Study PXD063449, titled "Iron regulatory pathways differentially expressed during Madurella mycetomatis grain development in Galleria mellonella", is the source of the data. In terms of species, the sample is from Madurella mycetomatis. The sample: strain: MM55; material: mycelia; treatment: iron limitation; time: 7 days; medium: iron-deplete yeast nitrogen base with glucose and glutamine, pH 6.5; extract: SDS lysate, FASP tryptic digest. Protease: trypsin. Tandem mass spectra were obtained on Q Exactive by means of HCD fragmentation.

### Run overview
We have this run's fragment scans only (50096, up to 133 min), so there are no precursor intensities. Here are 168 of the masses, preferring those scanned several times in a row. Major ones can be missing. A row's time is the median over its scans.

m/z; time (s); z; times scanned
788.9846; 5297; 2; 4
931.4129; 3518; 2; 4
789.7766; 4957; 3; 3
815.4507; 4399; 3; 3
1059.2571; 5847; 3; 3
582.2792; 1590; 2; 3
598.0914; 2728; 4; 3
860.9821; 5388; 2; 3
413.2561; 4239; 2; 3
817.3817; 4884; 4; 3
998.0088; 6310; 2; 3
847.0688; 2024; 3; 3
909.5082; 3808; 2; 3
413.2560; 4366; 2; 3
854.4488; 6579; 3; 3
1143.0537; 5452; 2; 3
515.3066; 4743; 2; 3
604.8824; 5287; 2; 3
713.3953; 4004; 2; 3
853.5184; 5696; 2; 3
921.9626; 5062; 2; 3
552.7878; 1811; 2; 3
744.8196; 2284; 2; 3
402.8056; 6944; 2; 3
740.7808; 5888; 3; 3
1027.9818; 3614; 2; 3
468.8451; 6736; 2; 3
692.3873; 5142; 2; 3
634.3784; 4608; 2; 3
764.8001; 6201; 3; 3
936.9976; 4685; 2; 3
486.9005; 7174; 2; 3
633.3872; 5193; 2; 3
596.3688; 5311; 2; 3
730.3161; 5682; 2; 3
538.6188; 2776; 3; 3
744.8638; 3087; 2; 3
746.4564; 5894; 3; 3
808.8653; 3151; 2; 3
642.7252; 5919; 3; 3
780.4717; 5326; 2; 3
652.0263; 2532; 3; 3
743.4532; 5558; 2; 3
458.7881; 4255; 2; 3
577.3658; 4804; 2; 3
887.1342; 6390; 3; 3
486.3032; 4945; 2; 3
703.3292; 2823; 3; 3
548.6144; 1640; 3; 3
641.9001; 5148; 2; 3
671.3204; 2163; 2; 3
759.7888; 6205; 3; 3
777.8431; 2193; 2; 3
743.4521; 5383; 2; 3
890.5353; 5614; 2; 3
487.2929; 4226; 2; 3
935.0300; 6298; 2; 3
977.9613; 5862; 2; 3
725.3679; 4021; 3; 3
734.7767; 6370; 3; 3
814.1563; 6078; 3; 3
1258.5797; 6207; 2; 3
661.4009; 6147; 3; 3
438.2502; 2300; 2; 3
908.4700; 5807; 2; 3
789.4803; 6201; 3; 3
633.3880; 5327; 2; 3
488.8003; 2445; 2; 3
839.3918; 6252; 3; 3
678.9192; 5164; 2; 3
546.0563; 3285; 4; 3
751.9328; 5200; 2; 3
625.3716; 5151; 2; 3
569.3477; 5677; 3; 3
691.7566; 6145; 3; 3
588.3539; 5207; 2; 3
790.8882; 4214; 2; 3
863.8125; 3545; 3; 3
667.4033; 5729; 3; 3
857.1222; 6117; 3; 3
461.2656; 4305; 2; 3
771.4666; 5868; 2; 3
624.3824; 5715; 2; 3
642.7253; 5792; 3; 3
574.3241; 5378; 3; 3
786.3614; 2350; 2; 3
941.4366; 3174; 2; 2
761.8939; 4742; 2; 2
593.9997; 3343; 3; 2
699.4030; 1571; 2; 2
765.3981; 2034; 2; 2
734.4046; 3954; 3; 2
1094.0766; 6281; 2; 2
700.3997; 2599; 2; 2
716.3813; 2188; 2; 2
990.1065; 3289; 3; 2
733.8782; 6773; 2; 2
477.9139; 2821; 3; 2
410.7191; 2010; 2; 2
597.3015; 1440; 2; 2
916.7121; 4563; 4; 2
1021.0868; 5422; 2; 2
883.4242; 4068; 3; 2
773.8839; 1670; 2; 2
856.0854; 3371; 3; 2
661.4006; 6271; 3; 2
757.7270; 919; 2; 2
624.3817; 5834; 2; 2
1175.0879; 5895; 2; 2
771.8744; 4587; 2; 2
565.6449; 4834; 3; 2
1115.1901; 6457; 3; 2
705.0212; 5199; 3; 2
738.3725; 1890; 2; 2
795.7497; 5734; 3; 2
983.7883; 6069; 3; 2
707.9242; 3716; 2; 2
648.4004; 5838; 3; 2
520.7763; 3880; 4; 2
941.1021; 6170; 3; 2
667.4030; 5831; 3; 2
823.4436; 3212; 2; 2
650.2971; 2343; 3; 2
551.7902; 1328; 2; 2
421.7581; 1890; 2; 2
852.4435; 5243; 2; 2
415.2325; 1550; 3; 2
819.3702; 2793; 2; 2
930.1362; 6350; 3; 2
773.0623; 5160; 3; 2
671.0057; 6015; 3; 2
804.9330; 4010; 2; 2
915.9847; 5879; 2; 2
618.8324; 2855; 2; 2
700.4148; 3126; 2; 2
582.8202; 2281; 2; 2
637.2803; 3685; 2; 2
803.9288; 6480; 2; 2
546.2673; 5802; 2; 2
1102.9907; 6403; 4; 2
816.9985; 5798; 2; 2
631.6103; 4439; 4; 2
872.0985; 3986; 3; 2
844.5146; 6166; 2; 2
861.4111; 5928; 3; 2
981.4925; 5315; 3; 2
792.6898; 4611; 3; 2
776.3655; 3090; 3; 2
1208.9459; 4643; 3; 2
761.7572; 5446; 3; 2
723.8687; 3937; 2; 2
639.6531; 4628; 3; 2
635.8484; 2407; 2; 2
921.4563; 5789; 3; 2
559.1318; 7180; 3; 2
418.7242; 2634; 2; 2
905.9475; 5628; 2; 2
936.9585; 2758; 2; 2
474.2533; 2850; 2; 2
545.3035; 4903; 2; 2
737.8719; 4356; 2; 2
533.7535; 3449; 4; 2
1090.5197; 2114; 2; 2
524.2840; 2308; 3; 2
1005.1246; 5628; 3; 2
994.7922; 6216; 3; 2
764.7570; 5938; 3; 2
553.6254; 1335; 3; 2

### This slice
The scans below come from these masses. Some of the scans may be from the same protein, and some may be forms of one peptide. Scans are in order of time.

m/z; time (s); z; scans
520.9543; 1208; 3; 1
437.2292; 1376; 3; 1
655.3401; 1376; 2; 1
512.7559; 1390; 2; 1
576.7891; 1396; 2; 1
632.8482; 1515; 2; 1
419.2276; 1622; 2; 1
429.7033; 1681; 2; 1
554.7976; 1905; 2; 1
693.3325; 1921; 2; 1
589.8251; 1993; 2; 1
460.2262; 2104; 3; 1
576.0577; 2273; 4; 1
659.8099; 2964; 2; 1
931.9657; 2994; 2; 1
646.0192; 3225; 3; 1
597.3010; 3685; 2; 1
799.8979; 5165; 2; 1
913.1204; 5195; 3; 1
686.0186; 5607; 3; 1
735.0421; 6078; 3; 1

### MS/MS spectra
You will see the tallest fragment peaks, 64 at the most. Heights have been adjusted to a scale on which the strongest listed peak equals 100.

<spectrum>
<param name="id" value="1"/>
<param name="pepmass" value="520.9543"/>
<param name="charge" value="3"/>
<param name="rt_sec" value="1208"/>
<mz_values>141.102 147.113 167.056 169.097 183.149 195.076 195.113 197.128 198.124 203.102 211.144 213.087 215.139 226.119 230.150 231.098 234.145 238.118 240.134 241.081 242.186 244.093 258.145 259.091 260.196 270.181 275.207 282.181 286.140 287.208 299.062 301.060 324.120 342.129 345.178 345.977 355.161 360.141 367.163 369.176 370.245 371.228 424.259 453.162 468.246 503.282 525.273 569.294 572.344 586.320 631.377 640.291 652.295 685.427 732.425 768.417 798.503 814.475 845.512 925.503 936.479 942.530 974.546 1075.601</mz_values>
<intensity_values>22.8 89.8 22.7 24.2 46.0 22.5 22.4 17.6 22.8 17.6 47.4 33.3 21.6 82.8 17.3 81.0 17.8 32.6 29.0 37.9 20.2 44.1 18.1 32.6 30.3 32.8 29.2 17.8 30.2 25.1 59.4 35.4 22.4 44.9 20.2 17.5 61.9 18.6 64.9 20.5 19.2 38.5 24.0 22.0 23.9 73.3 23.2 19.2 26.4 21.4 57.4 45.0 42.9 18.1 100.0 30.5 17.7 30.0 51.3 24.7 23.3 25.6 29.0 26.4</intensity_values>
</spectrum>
Proposed sequence: VKEETELTKDQLK (99%)
Fragment annotation: y1 147.113, b2-NH3 211.144, y2-H2O 242.186, y2 260.196, EET-H2O internal 342.129, TKD internal 345.178, EET internal 360.141, y3-H2O 370.245, y3-NH3 371.228, b4-H2O 468.246, y4 503.282, b5-H2O 569.294, y5 631.377, y6 732.425, y7 845.512, y8 974.546, y9 1075.601

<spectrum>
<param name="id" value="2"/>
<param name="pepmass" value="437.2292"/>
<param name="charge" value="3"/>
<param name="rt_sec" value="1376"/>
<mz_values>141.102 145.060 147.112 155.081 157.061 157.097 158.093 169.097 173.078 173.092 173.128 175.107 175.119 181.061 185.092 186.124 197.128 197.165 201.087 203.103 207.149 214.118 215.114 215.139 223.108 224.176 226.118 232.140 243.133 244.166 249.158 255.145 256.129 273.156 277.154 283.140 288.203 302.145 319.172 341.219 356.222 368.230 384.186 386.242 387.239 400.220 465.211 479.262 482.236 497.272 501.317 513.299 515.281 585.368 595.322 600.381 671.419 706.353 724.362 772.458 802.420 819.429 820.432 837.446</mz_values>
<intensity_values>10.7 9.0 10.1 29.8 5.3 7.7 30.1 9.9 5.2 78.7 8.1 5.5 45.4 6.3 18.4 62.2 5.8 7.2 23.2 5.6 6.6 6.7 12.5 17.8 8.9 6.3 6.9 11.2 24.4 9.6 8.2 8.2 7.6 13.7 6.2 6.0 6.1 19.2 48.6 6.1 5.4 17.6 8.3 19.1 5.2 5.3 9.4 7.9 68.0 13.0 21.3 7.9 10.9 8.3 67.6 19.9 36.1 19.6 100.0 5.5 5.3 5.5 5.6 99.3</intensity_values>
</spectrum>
Proposed sequence: AESGKLELYSGR (99%)
Fragment annotation: SG internal 145.060, y1-NH3 158.093, a2 173.092, y1 175.119, GK internal 186.124, b2 201.087, y2-NH3 215.114, LE-CO internal 215.139, y2 232.140, LE internal 243.133, LY-CO internal 249.158, SGK-H2O internal 255.145, SGK internal 273.156, LY internal 277.154, y3-NH3 302.145, y3 319.172, SGKL internal 386.242, y4-NH3 465.211, y4 482.236, y5 595.322, y6-H2O 706.353, y6 724.362, y7-H2O 819.429, y7-H2O isotope 820.432, y7 837.446

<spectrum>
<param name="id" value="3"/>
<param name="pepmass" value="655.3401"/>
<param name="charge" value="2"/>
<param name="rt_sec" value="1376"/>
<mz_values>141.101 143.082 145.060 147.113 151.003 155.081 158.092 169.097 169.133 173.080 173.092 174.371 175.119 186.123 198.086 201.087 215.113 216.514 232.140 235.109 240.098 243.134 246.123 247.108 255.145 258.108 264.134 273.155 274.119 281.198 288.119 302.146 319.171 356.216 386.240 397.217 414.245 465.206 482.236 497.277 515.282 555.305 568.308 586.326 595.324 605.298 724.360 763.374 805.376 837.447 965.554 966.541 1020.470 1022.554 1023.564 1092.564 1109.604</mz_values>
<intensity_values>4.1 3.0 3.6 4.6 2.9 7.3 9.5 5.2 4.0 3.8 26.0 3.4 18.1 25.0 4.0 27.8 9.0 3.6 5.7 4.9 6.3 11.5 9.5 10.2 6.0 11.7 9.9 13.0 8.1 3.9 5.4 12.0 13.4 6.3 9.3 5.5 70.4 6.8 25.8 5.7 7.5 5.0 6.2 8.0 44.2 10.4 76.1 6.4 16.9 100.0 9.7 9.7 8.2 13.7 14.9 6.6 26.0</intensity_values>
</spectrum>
The same neutral mass as scan 2, at another charge and at about the same time. Shared peaks include scan 2's b2, y1, y2, y3, y4, y5, y6 and y7.
Proposed sequence: AESGKLELYSGR (99%)
Fragment annotation: SG internal 145.060, y1-NH3 158.092, a2 173.092, y1 175.119, GK internal 186.123, b2 201.087, y2-NH3 215.113, y2 232.140, LE internal 243.134, SGK-H2O internal 255.145, SGK internal 273.155, b3 288.119, y3-NH3 302.146, y3 319.171, LEL internal 356.216, SGKL internal 386.240, y4-NH3 465.206, y4 482.236, y10 2+ 555.305, b6-H2O 568.308, b6 586.326, y5 595.324, y6 724.360, y7 837.447, y8 965.554, y9 1022.554, y9 isotope 1023.564, y10-NH3 1092.564, y10 1109.604

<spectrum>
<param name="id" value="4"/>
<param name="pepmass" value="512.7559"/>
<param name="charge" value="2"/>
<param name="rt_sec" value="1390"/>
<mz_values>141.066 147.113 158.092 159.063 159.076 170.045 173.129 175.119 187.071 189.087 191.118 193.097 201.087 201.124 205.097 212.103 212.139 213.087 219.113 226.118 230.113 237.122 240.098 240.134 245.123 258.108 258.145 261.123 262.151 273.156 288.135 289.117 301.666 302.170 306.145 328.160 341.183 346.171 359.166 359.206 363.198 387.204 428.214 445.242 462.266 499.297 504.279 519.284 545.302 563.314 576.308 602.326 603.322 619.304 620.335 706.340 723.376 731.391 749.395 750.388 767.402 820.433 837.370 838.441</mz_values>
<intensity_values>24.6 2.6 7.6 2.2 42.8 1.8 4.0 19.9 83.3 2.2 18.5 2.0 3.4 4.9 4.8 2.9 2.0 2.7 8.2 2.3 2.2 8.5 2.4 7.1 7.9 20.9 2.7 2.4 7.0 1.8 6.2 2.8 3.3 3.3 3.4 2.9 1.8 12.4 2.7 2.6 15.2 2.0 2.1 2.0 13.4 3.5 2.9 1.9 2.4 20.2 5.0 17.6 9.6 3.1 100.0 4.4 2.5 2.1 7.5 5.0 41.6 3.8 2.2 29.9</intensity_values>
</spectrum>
Proposed sequence: GEAFGTVTSR (99%)
Fragment annotation: y1-NH3 158.092, a2 159.076, TV-CO internal 173.129, y1 175.119, b2 187.071, TS internal 189.087, AF-CO internal 191.118, EA internal 201.087, TV internal 201.124, FG internal 205.097, AF internal 219.113, a3 230.113, b3-H2O 240.098, GTV-H2O internal 240.134, y2-NH3 245.123, b3 258.108, GTV internal 258.145, y2 262.151, y5-H2O 2+ 273.156, FGT-H2O internal 288.135, y6-H2O 2+ 301.666, TVT internal 302.170, FGT internal 306.145, y3-NH3 346.171, y3 363.198, y4-NH3 445.242, y4 462.266, y5-H2O 545.302, y5 563.314, y6-H2O 602.326, y6 620.335, y7-H2O 749.395, y7 767.402, y8-H2O 820.433, y8 838.441

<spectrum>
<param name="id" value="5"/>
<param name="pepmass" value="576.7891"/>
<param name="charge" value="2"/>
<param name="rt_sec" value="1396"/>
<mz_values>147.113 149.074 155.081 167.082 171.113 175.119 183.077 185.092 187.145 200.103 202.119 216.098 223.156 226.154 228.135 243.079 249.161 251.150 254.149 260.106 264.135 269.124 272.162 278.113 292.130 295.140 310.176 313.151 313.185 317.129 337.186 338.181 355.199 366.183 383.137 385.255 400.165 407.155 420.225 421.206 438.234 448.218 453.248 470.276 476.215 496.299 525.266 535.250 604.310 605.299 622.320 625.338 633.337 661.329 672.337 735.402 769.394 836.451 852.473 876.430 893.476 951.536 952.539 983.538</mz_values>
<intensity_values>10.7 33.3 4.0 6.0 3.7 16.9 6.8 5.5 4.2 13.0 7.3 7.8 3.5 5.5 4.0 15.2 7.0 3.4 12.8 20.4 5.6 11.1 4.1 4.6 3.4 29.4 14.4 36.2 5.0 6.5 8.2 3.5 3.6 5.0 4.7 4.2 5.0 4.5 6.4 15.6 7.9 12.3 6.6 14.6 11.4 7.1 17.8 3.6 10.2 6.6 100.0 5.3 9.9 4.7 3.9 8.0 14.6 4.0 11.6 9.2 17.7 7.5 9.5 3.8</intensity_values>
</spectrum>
Proposed sequence: MQGTIPSQYK (99%)
Fragment annotation: y1 147.113, b2-NH3 243.079, GTI-H2O internal 254.149, b2 260.106, GTI internal 272.162, PSQ-H2O internal 295.140, y2 310.176, PSQ internal 313.151, b3 317.129, b4-H2O 400.165, y3-H2O 420.225, y3-NH3 421.206, y3 438.234, PSQY internal 476.215, y4 525.266, y5-H2O 604.310, y5 622.320, y6 735.402, y7 836.451, y8 893.476

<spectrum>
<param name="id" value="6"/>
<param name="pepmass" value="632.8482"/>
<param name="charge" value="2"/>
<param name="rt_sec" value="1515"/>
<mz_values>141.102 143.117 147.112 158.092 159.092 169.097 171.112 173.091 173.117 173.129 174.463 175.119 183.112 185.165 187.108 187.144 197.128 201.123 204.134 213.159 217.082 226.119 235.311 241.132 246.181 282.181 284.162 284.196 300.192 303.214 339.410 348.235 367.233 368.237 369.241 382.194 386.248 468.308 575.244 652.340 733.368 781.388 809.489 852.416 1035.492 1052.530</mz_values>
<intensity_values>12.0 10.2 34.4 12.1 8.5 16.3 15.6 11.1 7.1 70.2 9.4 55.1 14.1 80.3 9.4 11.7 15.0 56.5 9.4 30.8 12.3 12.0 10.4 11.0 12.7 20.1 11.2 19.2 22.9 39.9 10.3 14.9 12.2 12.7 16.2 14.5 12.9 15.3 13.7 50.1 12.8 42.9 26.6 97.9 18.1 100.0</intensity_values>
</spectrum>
Proposed sequence: LVSLAEGYEKR (99%)
Fragment annotation: y1-NH3 158.092, VS-H2O internal 169.097, SL-CO internal 173.129, y1 175.119, SL-H2O internal 183.112, a2 185.165, VS internal 187.108, SL internal 201.123, b2 213.159, b3-H2O 282.181, b3 300.192, y2 303.214, y6-H2O 2+ 382.194, y5 652.340, y6 781.388, y7 852.416, y9 1052.530

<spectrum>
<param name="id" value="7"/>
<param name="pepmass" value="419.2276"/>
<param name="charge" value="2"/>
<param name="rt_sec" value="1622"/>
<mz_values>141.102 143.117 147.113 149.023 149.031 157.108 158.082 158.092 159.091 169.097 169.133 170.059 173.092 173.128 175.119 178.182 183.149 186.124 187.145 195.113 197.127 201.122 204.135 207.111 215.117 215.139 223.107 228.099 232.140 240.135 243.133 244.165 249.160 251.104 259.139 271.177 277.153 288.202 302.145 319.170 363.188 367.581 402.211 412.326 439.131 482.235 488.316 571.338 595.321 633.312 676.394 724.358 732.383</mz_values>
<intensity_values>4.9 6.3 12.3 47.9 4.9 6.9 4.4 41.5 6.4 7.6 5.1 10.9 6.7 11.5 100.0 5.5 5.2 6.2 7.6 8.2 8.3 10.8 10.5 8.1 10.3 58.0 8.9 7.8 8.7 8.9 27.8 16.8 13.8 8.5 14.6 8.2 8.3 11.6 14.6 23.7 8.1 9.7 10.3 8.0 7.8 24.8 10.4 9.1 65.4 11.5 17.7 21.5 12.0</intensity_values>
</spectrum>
Relative to scan 3, this peptide measures about 472.23 Da lighter. Shared peaks include that scan's y1, y2, y3, y4, y5 and y6.
Proposed sequence: LELYSGR (99%)
Fragment annotation: y1-H2O 157.108, y1-NH3 158.092, y1 175.119, a2 215.139, YS-CO internal 223.107, y2 232.140, b2 243.133, LY-CO internal 249.160, YS internal 251.104, LY internal 277.153, y3-NH3 302.145, y3 319.170, y4 482.235, y5 595.321, y6 724.358

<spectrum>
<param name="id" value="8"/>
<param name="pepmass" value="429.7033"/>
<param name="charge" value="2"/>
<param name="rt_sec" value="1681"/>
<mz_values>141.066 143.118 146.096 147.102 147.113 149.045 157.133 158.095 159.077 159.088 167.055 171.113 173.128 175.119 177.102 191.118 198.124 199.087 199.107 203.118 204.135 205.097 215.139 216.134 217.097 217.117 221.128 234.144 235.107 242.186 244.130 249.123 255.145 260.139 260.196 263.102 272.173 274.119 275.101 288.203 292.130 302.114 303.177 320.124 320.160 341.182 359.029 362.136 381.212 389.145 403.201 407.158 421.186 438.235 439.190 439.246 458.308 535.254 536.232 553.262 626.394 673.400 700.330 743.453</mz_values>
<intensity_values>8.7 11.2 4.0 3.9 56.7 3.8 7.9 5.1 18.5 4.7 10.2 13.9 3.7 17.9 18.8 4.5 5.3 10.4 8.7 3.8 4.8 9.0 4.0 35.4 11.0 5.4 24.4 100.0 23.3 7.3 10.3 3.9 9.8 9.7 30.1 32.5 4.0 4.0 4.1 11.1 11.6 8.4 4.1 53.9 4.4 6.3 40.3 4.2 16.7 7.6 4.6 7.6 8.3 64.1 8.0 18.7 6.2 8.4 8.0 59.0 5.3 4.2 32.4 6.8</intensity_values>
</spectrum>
Proposed sequence: GTFDGFSK (99%)
Fragment annotation: b2-H2O 141.066, y1 147.113, b2 159.077, GF-CO internal 177.102, GF internal 205.097, y2-H2O 216.134, FS-H2O internal 217.097, y2-NH3 217.117, TF-CO internal 221.128, y2 234.144, FS internal 235.107, TF internal 249.123, FD internal 263.102, GFS-H2O internal 274.119, GFS internal 292.130, FDG internal 320.124, y3 381.212, DGFS internal 407.158, precursor-NH3 2+ 421.186, y4 438.235, y5-H2O 535.254, y5-NH3 536.232, y5 553.262, y6 700.330

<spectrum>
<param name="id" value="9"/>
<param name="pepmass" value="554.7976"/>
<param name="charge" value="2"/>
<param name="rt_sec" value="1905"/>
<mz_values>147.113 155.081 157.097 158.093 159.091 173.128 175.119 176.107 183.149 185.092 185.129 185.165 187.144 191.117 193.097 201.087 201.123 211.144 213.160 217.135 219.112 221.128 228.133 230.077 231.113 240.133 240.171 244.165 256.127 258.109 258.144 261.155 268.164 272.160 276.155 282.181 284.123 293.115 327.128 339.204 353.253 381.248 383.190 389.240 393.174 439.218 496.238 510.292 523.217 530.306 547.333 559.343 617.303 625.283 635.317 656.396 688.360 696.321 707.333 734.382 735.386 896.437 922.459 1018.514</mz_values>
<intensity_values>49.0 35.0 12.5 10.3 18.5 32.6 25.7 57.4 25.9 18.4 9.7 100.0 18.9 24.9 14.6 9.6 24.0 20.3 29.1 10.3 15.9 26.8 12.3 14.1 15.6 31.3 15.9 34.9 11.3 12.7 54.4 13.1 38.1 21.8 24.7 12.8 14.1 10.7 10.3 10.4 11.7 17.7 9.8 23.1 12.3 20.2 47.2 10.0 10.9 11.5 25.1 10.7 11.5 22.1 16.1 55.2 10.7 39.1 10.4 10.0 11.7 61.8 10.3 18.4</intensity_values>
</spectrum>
Relative to scan 6, this peptide measures about 156.10 Da lighter. Recurring here: that scan's b2. Moved by the same mass: scan 6's y2 to 147.113 (y1 here), y5 to 496.238 (y4 here), y6 to 625.283 (y5 here), y7 to 696.321 (y6 here), y9 to 896.437 (y8 here).
Proposed sequence: LVSLAEGYEK (99%)
Fragment annotation: y1 147.113, a2 185.165, b2 213.160, AEG internal 258.109, y2-H2O 258.144, SLA internal 272.160, y2 276.155, b3-H2O 282.181, y3 439.218, y4 496.238, y5 625.283, y6 696.321, y8 896.437

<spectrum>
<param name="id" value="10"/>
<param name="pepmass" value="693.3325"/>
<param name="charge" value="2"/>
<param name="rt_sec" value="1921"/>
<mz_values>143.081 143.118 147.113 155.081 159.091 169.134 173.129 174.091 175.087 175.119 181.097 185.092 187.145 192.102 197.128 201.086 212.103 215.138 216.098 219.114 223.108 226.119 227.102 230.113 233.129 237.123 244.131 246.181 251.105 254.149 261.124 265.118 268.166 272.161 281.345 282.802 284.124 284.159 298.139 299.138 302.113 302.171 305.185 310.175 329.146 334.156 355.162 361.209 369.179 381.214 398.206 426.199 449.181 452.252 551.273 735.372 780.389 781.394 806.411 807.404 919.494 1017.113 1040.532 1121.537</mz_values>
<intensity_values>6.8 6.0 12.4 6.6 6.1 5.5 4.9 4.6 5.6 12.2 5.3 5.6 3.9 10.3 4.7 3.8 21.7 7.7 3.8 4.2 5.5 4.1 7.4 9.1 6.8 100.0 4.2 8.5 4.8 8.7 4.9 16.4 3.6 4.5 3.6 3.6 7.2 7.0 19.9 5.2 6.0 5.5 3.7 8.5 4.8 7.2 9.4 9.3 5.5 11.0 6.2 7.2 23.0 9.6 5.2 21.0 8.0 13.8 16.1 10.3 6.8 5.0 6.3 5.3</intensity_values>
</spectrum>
Proposed sequence: TYSDLAGPEAAYK (99%)
Fragment annotation: y1 147.113, AGP internal 226.119, a2 237.123, b2 265.118, GPE internal 284.124, PEA internal 298.139, y2 310.175, AGPE internal 355.162, PEAA internal 369.179, y3 381.214, y4 452.252, y7 735.372, y8 806.411, y9 919.494, y11 1121.537

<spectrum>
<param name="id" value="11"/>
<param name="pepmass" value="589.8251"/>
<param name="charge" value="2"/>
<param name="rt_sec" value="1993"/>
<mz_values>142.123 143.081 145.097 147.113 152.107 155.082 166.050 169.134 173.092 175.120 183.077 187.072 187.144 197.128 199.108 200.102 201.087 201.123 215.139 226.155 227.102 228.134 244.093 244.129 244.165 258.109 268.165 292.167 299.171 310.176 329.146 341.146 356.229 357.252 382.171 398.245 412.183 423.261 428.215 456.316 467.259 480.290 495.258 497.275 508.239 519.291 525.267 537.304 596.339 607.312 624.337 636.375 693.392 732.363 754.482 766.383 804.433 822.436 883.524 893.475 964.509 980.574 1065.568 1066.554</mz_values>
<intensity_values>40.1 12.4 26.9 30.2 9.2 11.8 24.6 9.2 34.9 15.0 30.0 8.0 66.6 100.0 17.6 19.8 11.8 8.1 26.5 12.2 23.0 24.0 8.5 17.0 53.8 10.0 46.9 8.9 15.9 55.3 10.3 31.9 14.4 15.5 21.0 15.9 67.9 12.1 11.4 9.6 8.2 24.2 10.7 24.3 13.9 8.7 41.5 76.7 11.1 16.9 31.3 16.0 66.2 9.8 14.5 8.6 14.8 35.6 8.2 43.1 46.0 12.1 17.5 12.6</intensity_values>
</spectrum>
Proposed sequence: ITAAEGVGGLYK (99%)
Fragment annotation: AA internal 143.081, TA-CO internal 145.097, y1 147.113, TA-H2O internal 155.082, TA internal 173.092, AE-H2O internal 183.077, EG internal 187.072, a2 187.144, b2-H2O 197.128, AE internal 201.087, b2 215.139, GGL internal 228.134, TAA internal 244.129, AEG internal 258.109, b3-H2O 268.165, y2-H2O 292.167, y2 310.176, AAEG internal 329.146, y3 423.261, b6-H2O 525.267, y5 537.304, b7-H2O 624.337, y6 636.375, y7 693.392, y8-H2O 804.433, y8 822.436, y9 893.475, y10 964.509, y11 1065.568
Probably mixed in: AQPENAIVLPK, charge 2, m/z 590.34; its peaks: b2 200.102, y2 244.165, y3 357.252, y4 456.316, y7 754.482, y8 883.524, y9 980.574

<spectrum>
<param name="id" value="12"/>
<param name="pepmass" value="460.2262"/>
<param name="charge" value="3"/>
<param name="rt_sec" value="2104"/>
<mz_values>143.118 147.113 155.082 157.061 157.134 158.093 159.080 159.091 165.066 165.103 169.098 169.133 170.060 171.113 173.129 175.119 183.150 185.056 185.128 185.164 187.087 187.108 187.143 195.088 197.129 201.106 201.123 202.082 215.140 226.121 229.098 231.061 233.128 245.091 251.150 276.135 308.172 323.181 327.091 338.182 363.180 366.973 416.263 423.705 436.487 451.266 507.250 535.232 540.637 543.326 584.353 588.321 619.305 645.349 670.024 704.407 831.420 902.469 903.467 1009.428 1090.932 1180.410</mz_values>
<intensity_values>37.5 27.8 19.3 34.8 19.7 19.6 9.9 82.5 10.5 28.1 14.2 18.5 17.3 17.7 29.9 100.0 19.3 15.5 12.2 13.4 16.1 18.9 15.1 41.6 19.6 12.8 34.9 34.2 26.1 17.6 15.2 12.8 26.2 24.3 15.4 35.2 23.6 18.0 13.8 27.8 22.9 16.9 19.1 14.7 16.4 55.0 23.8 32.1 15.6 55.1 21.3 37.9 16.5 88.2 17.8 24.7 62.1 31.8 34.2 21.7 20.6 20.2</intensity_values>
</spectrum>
Proposed sequence: SNFQAWGHIYR (99%)
Fragment annotation: y1-NH3 158.093, W immonium 159.091, y1 175.119, b2-NH3 185.056, b2 202.082, GHI internal 308.172, y5 2+ 323.181, y2 338.182, y3 451.266, y8-NH3 2+ 507.250, y4 588.321, y5 645.349, y6 831.420, y7 902.469, y7 isotope 903.467

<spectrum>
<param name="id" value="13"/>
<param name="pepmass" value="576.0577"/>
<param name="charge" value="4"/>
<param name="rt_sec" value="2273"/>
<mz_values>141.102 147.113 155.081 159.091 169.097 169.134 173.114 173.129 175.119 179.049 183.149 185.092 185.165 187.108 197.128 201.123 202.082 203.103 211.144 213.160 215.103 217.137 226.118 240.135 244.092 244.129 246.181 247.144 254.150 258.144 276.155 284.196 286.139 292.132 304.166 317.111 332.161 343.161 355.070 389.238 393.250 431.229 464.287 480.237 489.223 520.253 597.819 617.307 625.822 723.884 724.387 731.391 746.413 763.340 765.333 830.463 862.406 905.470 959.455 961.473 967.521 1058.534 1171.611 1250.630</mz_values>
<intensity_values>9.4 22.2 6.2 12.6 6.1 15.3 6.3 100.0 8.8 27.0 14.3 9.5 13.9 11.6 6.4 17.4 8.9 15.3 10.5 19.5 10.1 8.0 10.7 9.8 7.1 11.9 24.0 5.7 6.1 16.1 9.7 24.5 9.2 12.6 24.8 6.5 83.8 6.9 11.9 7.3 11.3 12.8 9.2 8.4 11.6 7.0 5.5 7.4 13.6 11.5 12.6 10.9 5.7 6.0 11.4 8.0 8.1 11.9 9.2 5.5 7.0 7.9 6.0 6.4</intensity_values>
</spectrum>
Proposed sequence: SINSDKPLPVGPEHVENVLEK (90%)
Fragment annotation: y1 147.113, a2 173.129, b2 201.123, PVG internal 254.150, y2-H2O 258.144, y2 276.155, NSD internal 317.111, VEN internal 343.161, y3 389.238, PLPVG internal 464.287, y11-NH3 2+ 617.307, y11 2+ 625.822, y13 2+ 723.884, y13 2+ isotope 724.387, y6 731.391, y7 830.463, y8 967.521, y11 1250.630

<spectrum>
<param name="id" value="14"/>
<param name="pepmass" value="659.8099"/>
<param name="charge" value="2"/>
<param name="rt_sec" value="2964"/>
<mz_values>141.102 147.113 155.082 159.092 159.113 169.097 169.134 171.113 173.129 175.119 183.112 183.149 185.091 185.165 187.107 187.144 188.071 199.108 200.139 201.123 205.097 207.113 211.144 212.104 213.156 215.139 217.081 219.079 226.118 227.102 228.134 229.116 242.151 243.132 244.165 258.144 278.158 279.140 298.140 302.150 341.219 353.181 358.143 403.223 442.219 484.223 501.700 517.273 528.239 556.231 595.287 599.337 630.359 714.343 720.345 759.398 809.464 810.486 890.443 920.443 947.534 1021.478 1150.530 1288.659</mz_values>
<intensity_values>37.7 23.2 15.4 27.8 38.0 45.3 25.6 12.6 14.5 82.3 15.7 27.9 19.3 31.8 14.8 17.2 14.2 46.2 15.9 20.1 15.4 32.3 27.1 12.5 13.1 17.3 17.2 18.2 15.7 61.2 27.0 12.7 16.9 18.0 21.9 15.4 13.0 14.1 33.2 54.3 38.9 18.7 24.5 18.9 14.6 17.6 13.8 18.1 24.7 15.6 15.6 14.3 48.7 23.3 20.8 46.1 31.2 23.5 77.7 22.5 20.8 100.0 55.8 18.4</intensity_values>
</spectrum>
Proposed sequence: APEMMELNLDR (99%)
Fragment annotation: a2 141.102, b2 169.097, y1 175.119, b3 298.140, LNL internal 341.219, PEM internal 358.143, y4 517.273, y5 630.359, y6 759.398, y7 890.443, y8 1021.478, y9 1150.530

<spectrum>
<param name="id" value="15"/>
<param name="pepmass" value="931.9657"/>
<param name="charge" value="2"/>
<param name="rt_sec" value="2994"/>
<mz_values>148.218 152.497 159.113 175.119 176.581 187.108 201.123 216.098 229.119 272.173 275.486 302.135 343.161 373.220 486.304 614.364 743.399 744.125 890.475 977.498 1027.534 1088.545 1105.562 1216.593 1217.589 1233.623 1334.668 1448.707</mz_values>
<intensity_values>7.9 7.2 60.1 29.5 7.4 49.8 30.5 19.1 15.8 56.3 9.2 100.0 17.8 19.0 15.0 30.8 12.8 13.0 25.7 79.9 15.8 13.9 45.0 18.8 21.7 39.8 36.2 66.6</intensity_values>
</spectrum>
Proposed sequence: SVDINTQQSFEQLTPR (99%)
Fragment annotation: a2 159.113, y1 175.119, b2 187.108, DI-CO internal 201.123, NT internal 216.098, DI internal 229.119, y2 272.173, b3 302.135, DIN internal 343.161, y3 373.220, y4 486.304, y5 614.364, y6 743.399, y7 890.475, y8 977.498, y9-NH3 1088.545, y9 1105.562, y10-NH3 1216.593, y10-NH3 isotope 1217.589, y10 1233.623, y11 1334.668, y12 1448.707

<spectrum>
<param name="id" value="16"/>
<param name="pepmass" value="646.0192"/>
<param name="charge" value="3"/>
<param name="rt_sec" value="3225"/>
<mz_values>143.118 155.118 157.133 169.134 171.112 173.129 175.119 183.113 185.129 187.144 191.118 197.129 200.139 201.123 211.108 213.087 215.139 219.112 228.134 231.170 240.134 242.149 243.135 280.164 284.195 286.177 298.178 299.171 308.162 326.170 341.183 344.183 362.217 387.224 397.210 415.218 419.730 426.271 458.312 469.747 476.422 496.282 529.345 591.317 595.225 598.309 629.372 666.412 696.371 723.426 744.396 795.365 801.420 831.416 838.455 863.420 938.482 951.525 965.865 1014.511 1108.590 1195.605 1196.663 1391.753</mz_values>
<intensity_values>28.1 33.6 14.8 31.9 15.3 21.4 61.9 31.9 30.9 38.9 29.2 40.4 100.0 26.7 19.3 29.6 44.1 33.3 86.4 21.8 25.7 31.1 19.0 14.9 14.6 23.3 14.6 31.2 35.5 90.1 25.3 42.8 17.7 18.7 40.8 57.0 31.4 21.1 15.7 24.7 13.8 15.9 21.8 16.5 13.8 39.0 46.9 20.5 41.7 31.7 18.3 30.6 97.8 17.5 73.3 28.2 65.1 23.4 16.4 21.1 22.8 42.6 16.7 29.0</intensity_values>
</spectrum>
Proposed sequence: NLAFVPVSGLHGDNLVQR (99%)
Fragment annotation: y1 175.119, a2 200.139, b2-NH3 211.108, b2 228.134, b3 299.171, PVSG internal 341.183, y8 2+ 469.747, y11 2+ 598.309, y5 629.372, y13 2+ 696.371, b7-H2O 723.426, y6 744.396, y7 801.420, y8 938.482, y10 1108.590, y11 1195.605, y13 1391.753

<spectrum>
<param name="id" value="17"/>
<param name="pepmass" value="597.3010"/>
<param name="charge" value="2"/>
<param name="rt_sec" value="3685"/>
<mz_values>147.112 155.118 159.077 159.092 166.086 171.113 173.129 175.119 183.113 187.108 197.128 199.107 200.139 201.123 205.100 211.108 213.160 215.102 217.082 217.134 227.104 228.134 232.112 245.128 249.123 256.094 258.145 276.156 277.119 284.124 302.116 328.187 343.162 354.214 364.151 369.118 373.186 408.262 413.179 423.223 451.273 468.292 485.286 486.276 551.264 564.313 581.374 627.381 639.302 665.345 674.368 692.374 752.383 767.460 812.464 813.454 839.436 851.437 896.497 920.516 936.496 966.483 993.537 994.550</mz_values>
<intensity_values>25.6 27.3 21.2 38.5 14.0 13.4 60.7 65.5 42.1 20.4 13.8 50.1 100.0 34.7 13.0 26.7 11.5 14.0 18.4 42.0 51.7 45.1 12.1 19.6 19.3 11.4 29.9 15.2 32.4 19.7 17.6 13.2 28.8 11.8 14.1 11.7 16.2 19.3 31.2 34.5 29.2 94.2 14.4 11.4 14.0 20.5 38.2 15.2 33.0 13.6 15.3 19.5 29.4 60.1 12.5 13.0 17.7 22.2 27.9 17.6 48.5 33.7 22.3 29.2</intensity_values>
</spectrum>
Proposed sequence: NLDVLSEFEK (90%)
Fragment annotation: y1 147.112, a2 200.139, b2-NH3 211.108, b2 228.134, y2-H2O 258.145, y2 276.156, LDV internal 328.187, b3 343.162, SEF internal 364.151, y3 423.223, y5 639.302, y6 752.383, y8 966.483

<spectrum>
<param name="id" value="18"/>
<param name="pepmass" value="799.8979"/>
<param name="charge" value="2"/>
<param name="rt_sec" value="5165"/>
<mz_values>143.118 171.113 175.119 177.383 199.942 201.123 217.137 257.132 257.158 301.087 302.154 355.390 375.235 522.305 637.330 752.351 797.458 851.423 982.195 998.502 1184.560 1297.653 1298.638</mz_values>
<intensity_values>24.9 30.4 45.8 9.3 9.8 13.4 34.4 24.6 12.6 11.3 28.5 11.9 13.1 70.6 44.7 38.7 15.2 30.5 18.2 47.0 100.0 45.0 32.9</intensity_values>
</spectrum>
Proposed sequence: GLMLGEFVDDFTVR (99%)
Fragment annotation: a2 143.118, b2 171.113, y1 175.119, TV internal 201.123, y2-NH3 257.158, b3 302.154, y3 375.235, y4 522.305, y5 637.330, y6 752.351, y7 851.423, y8 998.502, y10 1184.560, y11 1297.653

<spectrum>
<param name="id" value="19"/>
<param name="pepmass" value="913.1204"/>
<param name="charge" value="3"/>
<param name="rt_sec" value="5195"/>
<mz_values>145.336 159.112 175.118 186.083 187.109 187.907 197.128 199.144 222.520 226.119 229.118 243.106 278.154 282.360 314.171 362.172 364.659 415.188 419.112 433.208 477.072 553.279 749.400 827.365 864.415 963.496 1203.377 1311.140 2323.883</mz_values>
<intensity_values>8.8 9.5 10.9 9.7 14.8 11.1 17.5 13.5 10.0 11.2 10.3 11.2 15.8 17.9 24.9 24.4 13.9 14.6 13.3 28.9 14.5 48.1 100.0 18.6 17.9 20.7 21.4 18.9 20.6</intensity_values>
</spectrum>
Proposed sequence: VVDVFAMPQSGTGVSVEAVDPVFQMK (90%)
Fragment annotation: VS-CO internal 159.112, VS internal 187.109, PV internal 197.128, b2 199.144, PQ internal 226.119, VE internal 229.118, y2 278.154, b3 314.171, DVF internal 362.172, DVFA internal 433.208, y4 553.279, y6 749.400, y8 963.496, y25-NH3 2+ 1311.140

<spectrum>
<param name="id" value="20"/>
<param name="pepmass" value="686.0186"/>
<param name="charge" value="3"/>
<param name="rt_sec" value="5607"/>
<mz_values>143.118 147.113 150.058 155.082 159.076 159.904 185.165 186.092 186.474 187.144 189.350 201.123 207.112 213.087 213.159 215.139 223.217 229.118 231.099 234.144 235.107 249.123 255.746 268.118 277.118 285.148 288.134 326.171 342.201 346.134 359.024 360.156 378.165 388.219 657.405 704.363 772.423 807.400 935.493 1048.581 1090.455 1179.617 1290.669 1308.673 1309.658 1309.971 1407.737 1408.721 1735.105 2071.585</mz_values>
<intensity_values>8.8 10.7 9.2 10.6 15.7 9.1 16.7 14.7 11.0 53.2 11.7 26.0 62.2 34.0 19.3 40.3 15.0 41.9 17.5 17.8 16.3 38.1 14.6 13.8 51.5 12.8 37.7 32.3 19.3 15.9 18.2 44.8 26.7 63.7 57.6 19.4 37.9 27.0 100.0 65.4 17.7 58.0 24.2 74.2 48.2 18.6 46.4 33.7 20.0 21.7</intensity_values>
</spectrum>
Proposed sequence: ASFETIVEMIYDRLPGSK (99%)
Fragment annotation: y1 147.113, PG internal 155.082, b2 159.076, IV-CO internal 185.165, TI-CO internal 187.144, VE-CO internal 201.123, SF-CO internal 207.112, ET-H2O internal 213.087, IV internal 213.159, TI internal 215.139, VE internal 229.118, ET internal 231.099, y2 234.144, SF internal 235.107, FE-CO internal 249.123, FE internal 277.118, b3-H2O 288.134, IVE internal 342.201, VEM internal 360.156, FET internal 378.165, y4 388.219, y6 657.405, y12 2+ 704.363, y7 772.423, y8 935.493, y9 1048.581, y10 1179.617, y11-H2O 1290.669, y11 1308.673, y12 1407.737

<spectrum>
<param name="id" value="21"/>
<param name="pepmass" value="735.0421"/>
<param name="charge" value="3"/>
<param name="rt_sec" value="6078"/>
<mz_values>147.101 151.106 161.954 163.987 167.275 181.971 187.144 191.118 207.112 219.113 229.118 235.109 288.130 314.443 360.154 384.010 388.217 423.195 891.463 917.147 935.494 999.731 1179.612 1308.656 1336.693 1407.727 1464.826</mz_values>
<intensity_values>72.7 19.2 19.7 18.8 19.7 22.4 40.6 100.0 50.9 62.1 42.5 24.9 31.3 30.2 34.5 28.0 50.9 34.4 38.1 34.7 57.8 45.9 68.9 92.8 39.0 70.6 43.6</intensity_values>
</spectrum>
Compared with scan 20, the neutral mass is about 147.07 Da heavier. Shared peaks include scan 20's y4, y8, y10, y11 and y12.
Proposed sequence: FASFETIVEMIYDRLPGSK (90%)
Fragment annotation: a2 191.118, SF-CO internal 207.112, b2 219.113, VE internal 229.118, SF internal 235.109, b3-H2O 288.130, y4 388.217, y8 935.494, y10 1179.612, y11 1308.656, y12 1407.727

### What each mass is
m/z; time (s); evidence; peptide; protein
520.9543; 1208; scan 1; VKEETELTKDQLK; MPN domain-containing protein (A0A175W8R6)
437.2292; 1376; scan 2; AESGKLELYSGR; Mitochondrial phosphate carrier protein 3, mitochondrial (A0A175WEE4)
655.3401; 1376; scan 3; AESGKLELYSGR; Mitochondrial phosphate carrier protein 3, mitochondrial (A0A175WEE4)
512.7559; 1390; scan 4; GEAFGTVTSR; Mitochondrial phosphate carrier protein 3, mitochondrial (A0A175WEE4)
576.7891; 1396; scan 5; MQGTIPSQYK; Mitochondrial phosphate carrier protein 3, mitochondrial (A0A175WEE4)
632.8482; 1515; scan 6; LVSLAEGYEKR; MPN domain-containing protein (A0A175W8R6)
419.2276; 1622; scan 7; LELYSGR; Mitochondrial phosphate carrier protein 3, mitochondrial (A0A175WEE4)
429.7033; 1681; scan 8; GTFDGFSK; Mitochondrial phosphate carrier protein 3, mitochondrial (A0A175WEE4)
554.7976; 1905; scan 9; LVSLAEGYEK; MPN domain-containing protein (A0A175W8R6)
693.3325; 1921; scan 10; TYSDLAGPEAAYK; Mitochondrial phosphate carrier protein 3, mitochondrial (A0A175WEE4)
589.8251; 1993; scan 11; ITAAEGVGGLYK; Mitochondrial phosphate carrier protein 3, mitochondrial (A0A175WEE4)
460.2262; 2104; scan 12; SNFQAWGHIYR; Mitochondrial phosphate carrier protein 3, mitochondrial (A0A175WEE4)
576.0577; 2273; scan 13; SINSDKPLPVGPEHVENVLEK; Large ribosomal subunit protein uL15/eL18 domain-containing protein (A0A175WHZ3)
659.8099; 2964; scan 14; APEMMELNLDR; Large ribosomal subunit protein uL15/eL18 domain-containing protein (A0A175WHZ3)
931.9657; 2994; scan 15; SVDINTQQSFEQLTPR; MPN domain-containing protein (A0A175W8R6)
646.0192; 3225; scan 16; NLAFVPVSGLHGDNLVQR; Elongation factor 1 alpha-like protein (A0A150ASK9)
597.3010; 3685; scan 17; NLDVLSEFEK; Elongation factor 1 alpha-like protein (A0A150ASK9)
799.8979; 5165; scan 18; GLMLGEFVDDFTVR; MPN domain-containing protein (A0A175W8R6)
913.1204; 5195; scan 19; VVDVFAMPQSGTGVSVEAVDPVFQMK; MPN domain-containing protein (A0A175W8R6)
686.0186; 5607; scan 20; ASFETIVEMIYDRLPGSK; Mitochondrial phosphate carrier protein 3, mitochondrial (A0A175WEE4)
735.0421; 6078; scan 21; FASFETIVEMIYDRLPGSK; Mitochondrial phosphate carrier protein 3, mitochondrial (A0A175WEE4)

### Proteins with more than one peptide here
- Scans 1, 6, 9, 15, 18 and 19: 6 peptides of MPN domain-containing protein (MMYC01_202404, A0A175W8R6). These scans cover residues 58-97, 127-142 and 251-274 of its 338 residues.
- Scans 2, 3, 4, 5, 7, 8, 10, 11, 12, 20 and 21: 10 peptides of Mitochondrial phosphate carrier protein 3, mitochondrial (MMYC01_202318, A0A175WEE4). These scans cover residues 80-91, 130-140, 175-187, 218-247, 264-282 and 326-335 of its 390 residues.
- Scans 13 and 14: 2 peptides of Large ribosomal subunit protein uL15/eL18 domain-containing protein (MMYC01_201247, A0A175WHZ3). These scans cover residues 110-120 and 209-229 of its 303 residues.
- Scans 16 and 17: 2 peptides of Elongation factor 1 alpha-like protein (MMYC01_200048, A0A150ASK9). These scans cover residues 399-408 and 590-607 of its 821 residues.